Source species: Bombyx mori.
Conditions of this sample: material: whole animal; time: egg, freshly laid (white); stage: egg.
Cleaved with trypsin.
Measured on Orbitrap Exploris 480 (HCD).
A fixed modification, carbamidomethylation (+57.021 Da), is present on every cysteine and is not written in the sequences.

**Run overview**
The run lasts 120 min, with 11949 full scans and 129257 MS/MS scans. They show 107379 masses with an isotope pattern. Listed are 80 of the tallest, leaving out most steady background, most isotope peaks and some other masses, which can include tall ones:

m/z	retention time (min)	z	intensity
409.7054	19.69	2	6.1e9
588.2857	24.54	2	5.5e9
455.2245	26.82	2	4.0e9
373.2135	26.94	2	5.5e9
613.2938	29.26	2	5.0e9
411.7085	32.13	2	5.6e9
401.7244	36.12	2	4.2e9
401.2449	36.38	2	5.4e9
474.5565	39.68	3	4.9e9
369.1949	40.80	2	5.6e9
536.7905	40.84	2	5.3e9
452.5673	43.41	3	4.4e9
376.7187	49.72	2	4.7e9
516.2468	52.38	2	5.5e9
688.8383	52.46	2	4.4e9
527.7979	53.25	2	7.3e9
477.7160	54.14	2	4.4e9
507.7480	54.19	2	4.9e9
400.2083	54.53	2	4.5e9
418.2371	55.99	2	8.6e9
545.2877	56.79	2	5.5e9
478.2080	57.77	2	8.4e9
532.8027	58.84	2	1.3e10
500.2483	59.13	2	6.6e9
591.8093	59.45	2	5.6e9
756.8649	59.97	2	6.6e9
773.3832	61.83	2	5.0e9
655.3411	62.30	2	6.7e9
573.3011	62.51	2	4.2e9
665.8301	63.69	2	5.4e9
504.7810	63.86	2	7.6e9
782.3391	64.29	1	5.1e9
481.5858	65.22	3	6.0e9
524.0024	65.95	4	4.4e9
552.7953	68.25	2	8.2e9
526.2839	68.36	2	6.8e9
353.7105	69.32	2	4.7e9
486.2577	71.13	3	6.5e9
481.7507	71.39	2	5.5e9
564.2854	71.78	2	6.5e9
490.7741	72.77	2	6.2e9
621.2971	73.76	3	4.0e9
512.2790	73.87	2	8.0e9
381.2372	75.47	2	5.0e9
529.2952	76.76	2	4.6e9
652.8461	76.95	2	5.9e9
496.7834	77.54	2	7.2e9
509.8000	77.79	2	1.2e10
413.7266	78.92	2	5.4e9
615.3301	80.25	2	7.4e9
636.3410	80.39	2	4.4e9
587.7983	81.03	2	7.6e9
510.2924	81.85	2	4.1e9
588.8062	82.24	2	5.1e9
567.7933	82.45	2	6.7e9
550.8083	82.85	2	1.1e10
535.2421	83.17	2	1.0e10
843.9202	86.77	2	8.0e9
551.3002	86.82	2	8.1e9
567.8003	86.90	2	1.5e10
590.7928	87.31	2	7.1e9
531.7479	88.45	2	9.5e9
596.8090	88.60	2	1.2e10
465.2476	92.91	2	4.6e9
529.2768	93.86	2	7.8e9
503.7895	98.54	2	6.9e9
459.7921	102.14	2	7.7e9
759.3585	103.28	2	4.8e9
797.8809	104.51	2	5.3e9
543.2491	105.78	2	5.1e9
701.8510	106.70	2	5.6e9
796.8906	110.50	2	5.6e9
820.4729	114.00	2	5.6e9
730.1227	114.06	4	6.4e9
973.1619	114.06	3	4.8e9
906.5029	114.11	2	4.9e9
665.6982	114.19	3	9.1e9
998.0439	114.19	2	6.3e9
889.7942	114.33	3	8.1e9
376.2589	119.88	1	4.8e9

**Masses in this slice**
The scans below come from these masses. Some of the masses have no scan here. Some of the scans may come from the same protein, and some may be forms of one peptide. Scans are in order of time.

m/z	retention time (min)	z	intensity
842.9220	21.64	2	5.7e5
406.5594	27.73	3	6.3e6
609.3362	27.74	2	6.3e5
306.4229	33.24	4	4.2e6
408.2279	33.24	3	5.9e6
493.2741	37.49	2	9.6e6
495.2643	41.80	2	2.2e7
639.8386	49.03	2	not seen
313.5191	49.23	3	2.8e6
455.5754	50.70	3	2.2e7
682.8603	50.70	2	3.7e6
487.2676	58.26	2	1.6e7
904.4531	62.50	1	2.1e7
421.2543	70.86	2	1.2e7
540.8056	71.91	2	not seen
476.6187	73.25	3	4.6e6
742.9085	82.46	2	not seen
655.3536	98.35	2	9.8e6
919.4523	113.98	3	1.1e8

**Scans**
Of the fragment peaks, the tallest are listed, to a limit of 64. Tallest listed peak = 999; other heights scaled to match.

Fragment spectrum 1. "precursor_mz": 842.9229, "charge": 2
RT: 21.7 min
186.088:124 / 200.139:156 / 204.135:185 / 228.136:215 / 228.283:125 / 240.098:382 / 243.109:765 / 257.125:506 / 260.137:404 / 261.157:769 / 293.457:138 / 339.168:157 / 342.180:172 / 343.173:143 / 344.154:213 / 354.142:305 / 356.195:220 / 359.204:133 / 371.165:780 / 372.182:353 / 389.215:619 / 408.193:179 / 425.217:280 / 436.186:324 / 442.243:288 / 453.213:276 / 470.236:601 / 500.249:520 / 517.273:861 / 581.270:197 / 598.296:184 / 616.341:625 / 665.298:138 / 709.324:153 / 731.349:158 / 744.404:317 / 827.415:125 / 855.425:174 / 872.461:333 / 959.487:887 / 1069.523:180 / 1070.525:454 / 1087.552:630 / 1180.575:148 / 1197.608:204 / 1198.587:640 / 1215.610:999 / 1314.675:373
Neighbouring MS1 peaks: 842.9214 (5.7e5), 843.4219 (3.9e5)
Candidate: no peptide assigned

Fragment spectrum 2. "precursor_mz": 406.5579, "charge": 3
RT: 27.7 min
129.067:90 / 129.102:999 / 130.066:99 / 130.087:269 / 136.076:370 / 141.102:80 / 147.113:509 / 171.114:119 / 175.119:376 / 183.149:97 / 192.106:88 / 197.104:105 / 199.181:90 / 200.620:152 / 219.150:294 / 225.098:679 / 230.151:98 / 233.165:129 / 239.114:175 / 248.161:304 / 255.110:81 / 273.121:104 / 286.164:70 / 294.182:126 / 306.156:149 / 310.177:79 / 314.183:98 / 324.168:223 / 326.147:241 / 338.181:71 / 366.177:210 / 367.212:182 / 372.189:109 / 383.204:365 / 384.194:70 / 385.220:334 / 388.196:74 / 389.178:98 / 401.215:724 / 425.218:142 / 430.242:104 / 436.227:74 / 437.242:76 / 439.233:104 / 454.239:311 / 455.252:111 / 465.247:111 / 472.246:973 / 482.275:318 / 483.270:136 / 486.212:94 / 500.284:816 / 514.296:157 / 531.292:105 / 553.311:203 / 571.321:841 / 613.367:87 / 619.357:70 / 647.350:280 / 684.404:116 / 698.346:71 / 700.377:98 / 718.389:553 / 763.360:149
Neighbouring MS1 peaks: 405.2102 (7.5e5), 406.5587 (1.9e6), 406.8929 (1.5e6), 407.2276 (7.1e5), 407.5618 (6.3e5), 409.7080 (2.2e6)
Candidate: KGAGSVFVSHTK 99%
Assigned peaks: y1 147.113 | y2 248.161 | y3 385.220 | y5 571.321 | y5++ 286.164 | y6 718.389 | b4 314.183 | b5 401.215 | b6 500.284 | b7 647.350 | y1-H2O 129.102 | y1-NH3 130.087 | y2-H2O 230.151 | y3-H2O 367.212 | y4-H2O 454.239 | y5-H2O 553.311 | y6-H2O 700.377 | b5-H2O 383.204 | b5-H2O++ 192.106 | b6-H2O 482.275 | a7 619.357 | int(GA) 129.067 | int(SH-CO) 197.104 | int(SH) 225.098 | int(HT) 239.114 | int(GAGS) 273.121 | int(VSH-H2O) 306.156 | int(VSH) 324.168 | int(SHT) 326.147 | int(VSHT) 425.218

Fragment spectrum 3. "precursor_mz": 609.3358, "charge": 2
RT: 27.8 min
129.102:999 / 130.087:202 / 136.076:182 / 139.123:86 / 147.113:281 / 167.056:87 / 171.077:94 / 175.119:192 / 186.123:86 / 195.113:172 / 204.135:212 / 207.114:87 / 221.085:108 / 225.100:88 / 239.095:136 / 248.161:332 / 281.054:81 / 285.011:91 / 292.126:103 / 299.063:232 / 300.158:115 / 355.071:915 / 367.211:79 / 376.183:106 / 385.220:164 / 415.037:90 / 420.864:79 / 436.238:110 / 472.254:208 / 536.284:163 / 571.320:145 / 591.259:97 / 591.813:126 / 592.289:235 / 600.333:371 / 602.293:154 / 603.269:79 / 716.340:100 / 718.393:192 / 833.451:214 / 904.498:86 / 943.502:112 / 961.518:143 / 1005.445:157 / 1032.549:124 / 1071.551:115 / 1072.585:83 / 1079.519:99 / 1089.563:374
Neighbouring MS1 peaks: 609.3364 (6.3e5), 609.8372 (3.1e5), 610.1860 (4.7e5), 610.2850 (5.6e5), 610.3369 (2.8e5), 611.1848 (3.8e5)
Same neutral mass as scan 2, at another charge and at about the same time. Shared peaks include scan 2's y1, y2, y3, y5 and y6.
Candidate: KGAGSVFVSHTK 99%
Assigned peaks: y1 147.113 | y2 248.161 | y3 385.220 | y4 472.254 | y5 571.320 | y6 718.393 | y8 904.498 | y9 961.518 | y10 1032.549 | y11 1089.563 | b2 186.123 | b9 833.451 | b11 1071.551 | b11++ 536.284 | y1-H2O 129.102 | y1-NH3 130.087 | y3-H2O 367.211 | y9-H2O 943.502 | prec-H2O++ 600.333

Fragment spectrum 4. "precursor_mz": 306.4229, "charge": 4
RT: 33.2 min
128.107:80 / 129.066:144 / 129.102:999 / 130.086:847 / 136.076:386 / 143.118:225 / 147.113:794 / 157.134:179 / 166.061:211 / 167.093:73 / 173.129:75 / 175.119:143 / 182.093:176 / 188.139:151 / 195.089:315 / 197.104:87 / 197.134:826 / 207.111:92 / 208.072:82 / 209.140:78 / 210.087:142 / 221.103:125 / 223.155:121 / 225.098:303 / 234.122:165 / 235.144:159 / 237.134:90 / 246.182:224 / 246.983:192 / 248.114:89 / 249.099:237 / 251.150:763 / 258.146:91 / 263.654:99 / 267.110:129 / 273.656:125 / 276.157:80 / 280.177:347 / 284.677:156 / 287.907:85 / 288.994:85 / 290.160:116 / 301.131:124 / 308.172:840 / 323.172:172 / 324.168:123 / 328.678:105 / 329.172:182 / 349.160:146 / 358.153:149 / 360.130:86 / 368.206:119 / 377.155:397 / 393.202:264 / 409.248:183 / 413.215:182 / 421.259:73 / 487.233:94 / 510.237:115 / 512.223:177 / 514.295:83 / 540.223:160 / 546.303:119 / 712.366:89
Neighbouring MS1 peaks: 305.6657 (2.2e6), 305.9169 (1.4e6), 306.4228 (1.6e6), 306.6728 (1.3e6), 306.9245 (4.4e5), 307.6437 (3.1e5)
Candidate: LHGLQQHYVK 99%
Assigned peaks: y1 147.113 | y2 246.182 | y3 409.248 | y4 546.303 | y4++ 273.656 | b2 251.150 | b3 308.172 | b4 421.259 | y1-H2O 129.102 | y1-NH3 130.086 | y5-NH3++ 329.172 | y6-NH3++ 393.202 | b3-H2O 290.160 | a2 223.155 | a3 280.177 | imm Y 136.076

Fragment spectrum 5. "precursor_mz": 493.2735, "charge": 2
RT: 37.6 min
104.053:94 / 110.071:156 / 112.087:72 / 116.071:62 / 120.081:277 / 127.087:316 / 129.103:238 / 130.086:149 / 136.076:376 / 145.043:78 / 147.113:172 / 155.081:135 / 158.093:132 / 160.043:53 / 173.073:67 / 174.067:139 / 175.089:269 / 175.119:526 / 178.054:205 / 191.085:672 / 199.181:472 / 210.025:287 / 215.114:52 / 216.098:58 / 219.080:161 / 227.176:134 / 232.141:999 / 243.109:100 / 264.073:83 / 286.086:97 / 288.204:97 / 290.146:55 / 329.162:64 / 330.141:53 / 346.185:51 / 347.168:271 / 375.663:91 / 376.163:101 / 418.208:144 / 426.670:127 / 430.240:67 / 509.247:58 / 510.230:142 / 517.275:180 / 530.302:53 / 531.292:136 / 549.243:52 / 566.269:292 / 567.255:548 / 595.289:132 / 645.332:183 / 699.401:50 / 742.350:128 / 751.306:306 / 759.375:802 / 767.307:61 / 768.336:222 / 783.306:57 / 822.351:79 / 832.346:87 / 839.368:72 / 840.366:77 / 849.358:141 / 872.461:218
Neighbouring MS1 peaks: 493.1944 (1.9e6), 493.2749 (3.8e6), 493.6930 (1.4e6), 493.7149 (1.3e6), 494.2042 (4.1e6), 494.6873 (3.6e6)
Candidate: ILNQVQDR 99%
Assigned peaks: y1 175.119 | y2 290.146 | y3 418.208 | y4 517.275 | y5 645.332 | y6 759.375 | y7 872.461 | b2 227.176 | y1-NH3 158.093 | y6-NH3 742.350 | a2 199.181 | imm R-NH3 112.087

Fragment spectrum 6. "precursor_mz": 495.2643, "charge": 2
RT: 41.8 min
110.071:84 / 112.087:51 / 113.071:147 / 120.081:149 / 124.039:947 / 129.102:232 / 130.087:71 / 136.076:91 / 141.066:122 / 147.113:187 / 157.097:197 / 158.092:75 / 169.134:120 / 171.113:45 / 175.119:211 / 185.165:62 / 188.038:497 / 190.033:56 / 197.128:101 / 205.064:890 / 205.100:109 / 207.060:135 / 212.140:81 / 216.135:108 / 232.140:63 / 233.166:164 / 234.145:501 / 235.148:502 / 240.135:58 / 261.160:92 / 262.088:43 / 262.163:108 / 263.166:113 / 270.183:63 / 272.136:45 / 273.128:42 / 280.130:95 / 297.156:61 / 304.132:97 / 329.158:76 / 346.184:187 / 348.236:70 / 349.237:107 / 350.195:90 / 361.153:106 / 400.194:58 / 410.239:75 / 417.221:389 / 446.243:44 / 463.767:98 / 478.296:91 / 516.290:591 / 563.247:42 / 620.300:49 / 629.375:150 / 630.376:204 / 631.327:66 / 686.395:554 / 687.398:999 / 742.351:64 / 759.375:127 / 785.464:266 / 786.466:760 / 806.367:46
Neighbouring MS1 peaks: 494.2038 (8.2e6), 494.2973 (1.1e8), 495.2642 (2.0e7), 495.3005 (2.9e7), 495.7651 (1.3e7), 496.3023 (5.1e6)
Candidate: GM(ox)VGIVAGGGR 99%
Assigned peaks: y1 175.119 | y2 232.140 | y4 346.184 | y5 417.221 | y6 516.290 | y7 629.375 | y8 686.395 | y9 785.464 | b2 205.064 | b3 304.132 | b4 361.153 | y1-NH3 158.092 | y3-NH3 272.136 | y4-NH3 329.158 | y5-NH3 400.194 | b2-CH4SO 141.066 | b3-CH4SO 240.135 | b4-CH4SO 297.156 | b5-CH4SO 410.239 | int(VGI) 270.183 | imm R-NH3 112.087

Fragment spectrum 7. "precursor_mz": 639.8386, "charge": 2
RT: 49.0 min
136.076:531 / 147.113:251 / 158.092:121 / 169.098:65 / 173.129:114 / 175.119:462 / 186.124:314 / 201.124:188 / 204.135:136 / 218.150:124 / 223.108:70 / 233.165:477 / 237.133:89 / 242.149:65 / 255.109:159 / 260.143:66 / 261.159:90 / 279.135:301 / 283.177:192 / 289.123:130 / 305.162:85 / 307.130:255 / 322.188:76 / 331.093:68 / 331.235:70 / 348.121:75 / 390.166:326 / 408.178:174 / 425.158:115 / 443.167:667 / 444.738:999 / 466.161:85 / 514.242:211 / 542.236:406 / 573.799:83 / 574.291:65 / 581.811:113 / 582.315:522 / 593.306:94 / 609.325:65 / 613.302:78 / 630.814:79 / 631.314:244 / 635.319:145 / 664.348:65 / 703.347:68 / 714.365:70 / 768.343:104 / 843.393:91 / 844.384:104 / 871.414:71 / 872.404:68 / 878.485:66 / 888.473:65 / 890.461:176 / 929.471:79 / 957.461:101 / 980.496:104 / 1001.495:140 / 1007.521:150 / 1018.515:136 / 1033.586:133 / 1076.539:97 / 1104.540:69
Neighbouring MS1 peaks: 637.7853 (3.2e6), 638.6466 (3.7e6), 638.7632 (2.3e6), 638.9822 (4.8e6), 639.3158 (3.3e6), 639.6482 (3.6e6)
Candidate: FIQSNTQELAK 99%
Assigned peaks: y1 147.113 | y2 218.150 | y3 331.235 | y8 890.461 | y9 1018.515 | b2 261.159 | y2-NH3 201.124 | y9-NH3 1001.495 | a2 233.165

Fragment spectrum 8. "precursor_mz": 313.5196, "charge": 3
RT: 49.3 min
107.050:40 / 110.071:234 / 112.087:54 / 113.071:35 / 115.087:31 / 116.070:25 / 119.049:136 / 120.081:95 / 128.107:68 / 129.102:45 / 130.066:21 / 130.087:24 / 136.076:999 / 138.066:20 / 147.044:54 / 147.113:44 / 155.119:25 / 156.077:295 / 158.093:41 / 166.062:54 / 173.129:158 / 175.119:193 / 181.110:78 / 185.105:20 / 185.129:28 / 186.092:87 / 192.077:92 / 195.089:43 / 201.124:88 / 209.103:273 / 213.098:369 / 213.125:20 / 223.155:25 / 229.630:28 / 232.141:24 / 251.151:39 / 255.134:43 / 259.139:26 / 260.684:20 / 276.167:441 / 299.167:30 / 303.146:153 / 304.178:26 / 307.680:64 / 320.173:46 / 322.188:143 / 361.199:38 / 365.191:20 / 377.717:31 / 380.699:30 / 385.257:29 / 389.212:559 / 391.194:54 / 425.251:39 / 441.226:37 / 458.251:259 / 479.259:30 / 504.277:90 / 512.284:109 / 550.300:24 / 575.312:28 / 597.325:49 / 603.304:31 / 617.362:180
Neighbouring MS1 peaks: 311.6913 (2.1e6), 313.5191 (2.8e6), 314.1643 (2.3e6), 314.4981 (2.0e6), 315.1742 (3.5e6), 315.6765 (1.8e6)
Candidate: LAHLLDTR 99%
Assigned peaks: y1 175.119 | y2 276.167 | y3 391.194 | y4 504.277 | y5 617.362 | y6++ 377.717 | b2 185.129 | b3 322.188 | y1-NH3 158.093 | y2-NH3 259.139 | b3-H2O 304.178 | int(HLLD) 479.259 | imm H 110.071 | imm R-NH3 112.087

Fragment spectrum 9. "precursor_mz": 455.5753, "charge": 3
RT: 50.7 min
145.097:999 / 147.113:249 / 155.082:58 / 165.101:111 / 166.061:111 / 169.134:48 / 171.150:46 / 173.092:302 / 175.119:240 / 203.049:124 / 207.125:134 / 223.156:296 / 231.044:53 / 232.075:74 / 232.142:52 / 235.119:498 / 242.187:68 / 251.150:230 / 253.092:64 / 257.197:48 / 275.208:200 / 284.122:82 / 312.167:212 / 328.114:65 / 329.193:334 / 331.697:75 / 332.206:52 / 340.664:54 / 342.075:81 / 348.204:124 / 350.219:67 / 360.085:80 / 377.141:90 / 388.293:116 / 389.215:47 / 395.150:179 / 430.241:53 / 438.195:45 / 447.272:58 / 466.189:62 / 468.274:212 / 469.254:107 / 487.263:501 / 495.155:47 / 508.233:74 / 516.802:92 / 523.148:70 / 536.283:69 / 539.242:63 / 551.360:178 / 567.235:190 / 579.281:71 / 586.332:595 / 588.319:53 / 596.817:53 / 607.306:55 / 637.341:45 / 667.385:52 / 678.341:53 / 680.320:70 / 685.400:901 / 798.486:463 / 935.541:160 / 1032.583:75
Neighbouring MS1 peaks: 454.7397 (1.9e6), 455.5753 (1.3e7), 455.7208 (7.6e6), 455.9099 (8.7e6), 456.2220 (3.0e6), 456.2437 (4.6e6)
Candidate: TACPHIVVGTPGR 99%
Assigned peaks: y1 175.119 | y2 232.142 | y3 329.193 | y3++ 165.101 | y4 430.241 | y5 487.263 | y6 586.332 | y7 685.400 | y8 798.486 | y9 935.541 | y9++ 468.274 | y10++ 516.802 | y11++ 596.817 | b2 173.092 | b5 567.235 | b5++ 284.122 | b6 680.320 | b6++ 340.664 | y3-NH3 312.167 | y5-H2O 469.254 | y7-H2O 667.385 | b2-H2O 155.082 | a2 145.097 | a5 539.242 | int(PH-CO) 207.125 | int(HI-CO) 223.156 | int(AC) 232.075 | int(PH) 235.119 | int(HI) 251.150 | int(PHI) 348.204 | int(HIV) 350.219 | int(CPH) 395.150 | int(PHIV) 447.272 | int(ACPH) 466.189 | int(CPHI) 508.233

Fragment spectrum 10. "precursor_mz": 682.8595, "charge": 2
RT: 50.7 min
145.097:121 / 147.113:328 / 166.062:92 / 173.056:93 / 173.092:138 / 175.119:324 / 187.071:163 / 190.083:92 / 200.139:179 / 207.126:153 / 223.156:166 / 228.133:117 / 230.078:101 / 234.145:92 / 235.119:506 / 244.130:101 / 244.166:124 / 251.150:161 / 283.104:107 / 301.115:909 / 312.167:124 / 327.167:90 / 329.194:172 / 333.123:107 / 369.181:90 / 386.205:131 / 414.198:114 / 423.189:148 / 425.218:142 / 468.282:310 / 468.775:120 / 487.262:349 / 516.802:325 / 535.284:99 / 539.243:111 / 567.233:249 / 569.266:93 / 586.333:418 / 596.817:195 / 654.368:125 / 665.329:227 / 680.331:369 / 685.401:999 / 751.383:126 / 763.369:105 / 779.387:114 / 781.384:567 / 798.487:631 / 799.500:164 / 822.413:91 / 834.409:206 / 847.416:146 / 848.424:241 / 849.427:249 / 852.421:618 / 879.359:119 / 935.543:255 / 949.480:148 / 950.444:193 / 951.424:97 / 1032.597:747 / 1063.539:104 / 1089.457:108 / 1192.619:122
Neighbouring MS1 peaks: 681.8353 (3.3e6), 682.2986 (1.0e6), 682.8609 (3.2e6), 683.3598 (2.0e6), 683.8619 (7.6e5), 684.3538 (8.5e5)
Same neutral mass as scan 9, at another charge and at about the same time. The peaks in common include scan 9's y3, y5, y6, y7, y8, y9, y10++ and y11++.
Candidate: TACPHIVVGTPGR 99%
Assigned peaks: y1 175.119 | y3 329.194 | y5 487.262 | y6 586.333 | y7 685.401 | y8 798.487 | y9 935.543 | y10 1032.597 | y10++ 516.802 | y11 1192.619 | y11++ 596.817 | b2 173.092 | b3 333.123 | b5 567.233 | b7 779.387 | y3-NH3 312.167 | a2 145.097 | a5 539.243 | int(PH-CO) 207.126 | int(HI-CO) 223.156 | int(PH) 235.119 | int(HI) 251.150

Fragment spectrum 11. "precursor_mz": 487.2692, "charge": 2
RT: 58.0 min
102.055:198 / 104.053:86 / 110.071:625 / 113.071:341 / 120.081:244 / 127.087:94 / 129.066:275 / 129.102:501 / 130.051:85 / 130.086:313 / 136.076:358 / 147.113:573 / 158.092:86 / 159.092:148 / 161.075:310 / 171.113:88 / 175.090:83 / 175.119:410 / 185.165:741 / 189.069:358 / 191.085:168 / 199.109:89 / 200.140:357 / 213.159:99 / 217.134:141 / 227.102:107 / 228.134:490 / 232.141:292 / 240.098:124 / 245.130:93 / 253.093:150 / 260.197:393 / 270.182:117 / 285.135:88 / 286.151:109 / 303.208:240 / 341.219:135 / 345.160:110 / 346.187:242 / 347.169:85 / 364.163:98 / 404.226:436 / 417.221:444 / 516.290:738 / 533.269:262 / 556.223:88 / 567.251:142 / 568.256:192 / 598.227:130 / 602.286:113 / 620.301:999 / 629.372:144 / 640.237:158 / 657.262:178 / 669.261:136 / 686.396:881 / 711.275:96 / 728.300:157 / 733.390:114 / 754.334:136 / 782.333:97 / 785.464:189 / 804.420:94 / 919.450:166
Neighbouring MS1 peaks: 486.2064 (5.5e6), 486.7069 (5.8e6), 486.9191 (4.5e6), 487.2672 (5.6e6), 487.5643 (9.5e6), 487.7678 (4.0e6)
Compared with scan 6, this peptide measures about 15.99 Da lighter. Shared peaks include that scan's y1, y2, y4, y5, y6, y7, y8 and y9. Moved by the same mass: scan 6's b2 to 189.069, b4 to 345.160.
Candidate: GMVGIVAGGGR 90%
Assigned peaks: y1 175.119 | y2 232.141 | y4 346.187 | y5 417.221 | y6 516.290 | y7 629.372 | y8 686.396 | y9 785.464 | b2 189.069 | b4 345.160 | y1-NH3 158.092 | a2 161.075 | int(VAG) 228.134 | int(VGI) 270.182 | int(GIVA) 341.219 | imm M 104.053

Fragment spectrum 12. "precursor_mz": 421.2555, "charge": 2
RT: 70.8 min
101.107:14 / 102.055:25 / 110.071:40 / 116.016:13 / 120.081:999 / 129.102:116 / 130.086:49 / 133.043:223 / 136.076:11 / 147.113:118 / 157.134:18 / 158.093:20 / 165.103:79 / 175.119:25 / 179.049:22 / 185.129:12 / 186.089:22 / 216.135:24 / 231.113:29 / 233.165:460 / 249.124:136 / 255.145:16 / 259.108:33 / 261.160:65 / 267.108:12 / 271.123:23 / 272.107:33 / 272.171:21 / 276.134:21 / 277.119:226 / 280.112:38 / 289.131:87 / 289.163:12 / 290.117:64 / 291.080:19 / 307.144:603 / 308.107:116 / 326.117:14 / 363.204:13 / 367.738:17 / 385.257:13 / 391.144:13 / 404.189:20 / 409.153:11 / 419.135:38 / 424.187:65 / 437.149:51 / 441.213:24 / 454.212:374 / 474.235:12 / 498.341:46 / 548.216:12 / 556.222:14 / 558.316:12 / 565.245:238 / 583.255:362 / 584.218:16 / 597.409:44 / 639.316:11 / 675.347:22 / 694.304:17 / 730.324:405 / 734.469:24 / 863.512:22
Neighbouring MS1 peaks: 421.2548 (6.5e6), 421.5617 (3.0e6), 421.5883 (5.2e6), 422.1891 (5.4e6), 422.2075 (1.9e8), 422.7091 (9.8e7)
Candidate: no reliable match

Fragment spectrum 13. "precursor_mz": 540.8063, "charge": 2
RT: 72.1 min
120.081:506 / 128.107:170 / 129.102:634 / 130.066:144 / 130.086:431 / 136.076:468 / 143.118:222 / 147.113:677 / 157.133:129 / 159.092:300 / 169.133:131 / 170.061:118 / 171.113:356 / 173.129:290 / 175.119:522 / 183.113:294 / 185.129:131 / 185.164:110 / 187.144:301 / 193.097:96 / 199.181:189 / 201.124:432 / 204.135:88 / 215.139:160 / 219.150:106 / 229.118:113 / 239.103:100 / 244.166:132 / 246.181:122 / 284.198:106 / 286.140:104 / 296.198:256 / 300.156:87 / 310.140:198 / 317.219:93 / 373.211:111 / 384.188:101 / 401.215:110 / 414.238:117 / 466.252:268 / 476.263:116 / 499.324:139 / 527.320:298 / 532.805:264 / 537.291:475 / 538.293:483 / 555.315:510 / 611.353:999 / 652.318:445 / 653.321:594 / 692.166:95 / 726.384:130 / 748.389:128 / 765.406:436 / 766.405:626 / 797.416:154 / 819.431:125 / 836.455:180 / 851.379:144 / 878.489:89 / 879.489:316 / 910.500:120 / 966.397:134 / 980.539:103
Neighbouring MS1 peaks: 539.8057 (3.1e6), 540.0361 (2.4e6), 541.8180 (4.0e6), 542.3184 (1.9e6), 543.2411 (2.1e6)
Candidate: VALADPLPER 99%
Assigned peaks: y1 175.119 | y3 401.215 | y5 611.353 | y6 726.384 | y7 797.416 | y8 910.500 | b2 171.113 | b3 284.198 | y3-NH3 384.188 | a2 143.118

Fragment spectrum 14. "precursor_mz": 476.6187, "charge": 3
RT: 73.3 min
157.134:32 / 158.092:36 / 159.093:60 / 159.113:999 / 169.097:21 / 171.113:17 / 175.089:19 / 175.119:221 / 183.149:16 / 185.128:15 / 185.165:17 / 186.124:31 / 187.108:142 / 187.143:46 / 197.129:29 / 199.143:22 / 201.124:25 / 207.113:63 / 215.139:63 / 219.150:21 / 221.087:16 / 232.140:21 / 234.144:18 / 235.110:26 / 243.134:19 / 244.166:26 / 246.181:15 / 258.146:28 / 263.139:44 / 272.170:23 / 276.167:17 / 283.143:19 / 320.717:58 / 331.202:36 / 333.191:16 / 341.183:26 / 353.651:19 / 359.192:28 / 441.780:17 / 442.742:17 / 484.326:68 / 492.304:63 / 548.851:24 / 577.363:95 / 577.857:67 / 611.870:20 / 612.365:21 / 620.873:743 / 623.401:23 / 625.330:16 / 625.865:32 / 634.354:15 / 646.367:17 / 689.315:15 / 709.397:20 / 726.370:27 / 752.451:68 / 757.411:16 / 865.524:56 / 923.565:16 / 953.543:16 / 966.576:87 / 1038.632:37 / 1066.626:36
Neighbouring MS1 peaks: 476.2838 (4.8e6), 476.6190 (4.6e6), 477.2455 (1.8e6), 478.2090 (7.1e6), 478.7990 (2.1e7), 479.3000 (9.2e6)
Candidate: SVSGITLERPVLR as its M+1 isotope 99%
Assigned peaks: y1 175.119 | y4 484.326 | y5++ 320.717 | y7++ 441.780 | y8++ 492.304 | y9++ 548.851 | y10++ 577.363 | y11++ 620.873 | b2 187.108 | y1-NH3 158.092 | y5-NH3 623.401 | y7-NH3 865.524 | y8-NH3 966.576 | y11-H2O++ 611.870 | y11-NH3++ 612.365 | b2-H2O 169.097 | a2 159.113 | int(GI) 171.113 | int(IT-CO) 187.143 | int(PV) 197.129 | int(IT) 215.139 | int(LE) 243.134 | int(SGI) 258.146 | int(SGIT) 359.192

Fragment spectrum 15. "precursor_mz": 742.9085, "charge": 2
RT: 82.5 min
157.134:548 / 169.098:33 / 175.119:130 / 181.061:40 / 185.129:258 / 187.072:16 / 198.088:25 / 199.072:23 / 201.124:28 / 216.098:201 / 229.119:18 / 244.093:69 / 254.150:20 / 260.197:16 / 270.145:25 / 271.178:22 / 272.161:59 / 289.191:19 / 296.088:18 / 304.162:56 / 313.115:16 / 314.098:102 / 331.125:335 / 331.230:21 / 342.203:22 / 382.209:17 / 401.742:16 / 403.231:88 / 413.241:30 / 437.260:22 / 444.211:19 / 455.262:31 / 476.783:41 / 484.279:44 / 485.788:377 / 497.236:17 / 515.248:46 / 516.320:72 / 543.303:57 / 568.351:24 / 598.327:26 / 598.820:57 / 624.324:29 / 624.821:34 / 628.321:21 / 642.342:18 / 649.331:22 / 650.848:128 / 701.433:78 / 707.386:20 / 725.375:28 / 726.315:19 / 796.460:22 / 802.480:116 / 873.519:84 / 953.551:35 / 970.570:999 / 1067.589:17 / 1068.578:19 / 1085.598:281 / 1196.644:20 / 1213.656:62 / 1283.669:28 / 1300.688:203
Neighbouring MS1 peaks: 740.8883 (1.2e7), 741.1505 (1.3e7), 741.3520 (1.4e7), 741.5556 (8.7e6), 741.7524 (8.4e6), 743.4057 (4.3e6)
Candidate: no reliable match

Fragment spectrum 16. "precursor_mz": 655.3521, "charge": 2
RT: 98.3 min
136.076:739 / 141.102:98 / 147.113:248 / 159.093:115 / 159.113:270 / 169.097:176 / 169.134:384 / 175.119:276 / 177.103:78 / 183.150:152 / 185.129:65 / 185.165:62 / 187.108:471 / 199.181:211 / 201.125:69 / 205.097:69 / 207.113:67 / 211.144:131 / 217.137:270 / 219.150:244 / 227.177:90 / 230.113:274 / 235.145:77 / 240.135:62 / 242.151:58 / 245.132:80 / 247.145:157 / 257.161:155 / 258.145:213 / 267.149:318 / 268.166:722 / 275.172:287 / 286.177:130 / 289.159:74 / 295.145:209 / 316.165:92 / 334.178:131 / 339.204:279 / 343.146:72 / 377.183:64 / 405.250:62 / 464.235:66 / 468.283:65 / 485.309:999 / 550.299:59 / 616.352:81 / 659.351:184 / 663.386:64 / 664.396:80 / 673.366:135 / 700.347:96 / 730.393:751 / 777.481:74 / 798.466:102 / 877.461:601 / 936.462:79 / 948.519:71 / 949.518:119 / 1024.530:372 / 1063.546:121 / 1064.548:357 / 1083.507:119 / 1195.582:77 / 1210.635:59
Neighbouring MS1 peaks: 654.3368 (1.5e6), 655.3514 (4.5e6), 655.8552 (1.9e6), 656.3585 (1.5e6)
Candidate: VSVFFGGMPIQK 99%
Assigned peaks: y1 147.113 | y2 275.172 | y4 485.309 | y5 616.352 | y6 673.366 | y7 730.393 | y8 877.461 | y9 1024.530 | y11 1210.635 | b2 187.108 | b3 286.177 | y2-H2O 257.161 | y2-NH3 258.145 | y4-NH3 468.283 | b2-H2O 169.097 | b3-H2O 268.166 | a2 159.113 | int(FG-CO) 177.103 | int(PI-CO) 183.150 | int(FG) 205.097 | int(PI) 211.144 | int(VF-CO) 219.150 | int(IQ) 242.151 | int(VF) 247.145 | int(FF-CO) 267.149 | int(FF) 295.145 | int(SVF-H2O) 316.165 | int(SVF) 334.178 | int(PIQ) 339.204 | int(GGMP) 343.146

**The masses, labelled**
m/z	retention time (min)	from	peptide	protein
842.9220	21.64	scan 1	not assigned	-
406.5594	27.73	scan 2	KGAGSVFVSHTK	RpL8
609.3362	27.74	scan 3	KGAGSVFVSHTK	RpL8
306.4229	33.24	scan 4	LHGLQQHYVK	RNA helicase (A0A8R1WLU6)
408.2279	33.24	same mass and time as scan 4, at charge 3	LHGLQQHYVK	RNA helicase (A0A8R1WLU6)
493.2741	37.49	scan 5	ILNQVQDR	RNA helicase (A0A8R1WLU6)
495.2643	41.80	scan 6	GM(ox)VGIVAGGGR	RpL8
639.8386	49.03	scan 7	FIQSNTQELAK	Serrate RNA effector molecule homolog (A0A8R2QSQ1)
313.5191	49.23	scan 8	LAHLLDTR	Serrate RNA effector molecule homolog (A0A8R2QSQ1)
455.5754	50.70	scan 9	TACPHIVVGTPGR	RNA helicase (A0A8R1WLU6)
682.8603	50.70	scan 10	TACPHIVVGTPGR	RNA helicase (A0A8R1WLU6)
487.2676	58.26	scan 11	GMVGIVAGGGR	RpL8
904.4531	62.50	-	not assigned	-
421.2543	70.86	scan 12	not assigned	-
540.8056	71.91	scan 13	VALADPLPER	Serrate RNA effector molecule homolog (A0A8R2QSQ1)
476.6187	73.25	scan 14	SVSGITLERPVLR as its M+1 isotope	Serrate RNA effector molecule homolog (A0A8R2QSQ1)
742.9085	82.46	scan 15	not assigned	-
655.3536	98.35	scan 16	VSVFFGGMPIQK	RNA helicase (A0A8R1WLU6)
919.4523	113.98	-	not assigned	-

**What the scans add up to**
- Scans 2, 3, 6 and 11: 2 peptides of Large ribosomal subunit protein uL2 (RpL8, Q5UAT2). These scans cover residues 10-21 and 164-174 of its 257 residues.
- Scans 4, 5, 9, 10 and 16: 4 peptides of RNA helicase (A0A8R1WLU6). These scans cover residues 143-154, 161-173, 257-266 and 397-404 of its 425 residues.
- Scans 7, 8, 13 and 14: 4 peptides of Serrate RNA effector molecule homolog (A0A8R2QSQ1). These scans cover residues 501-510, 557-569, 578-585 and 747-757 of its 889 residues.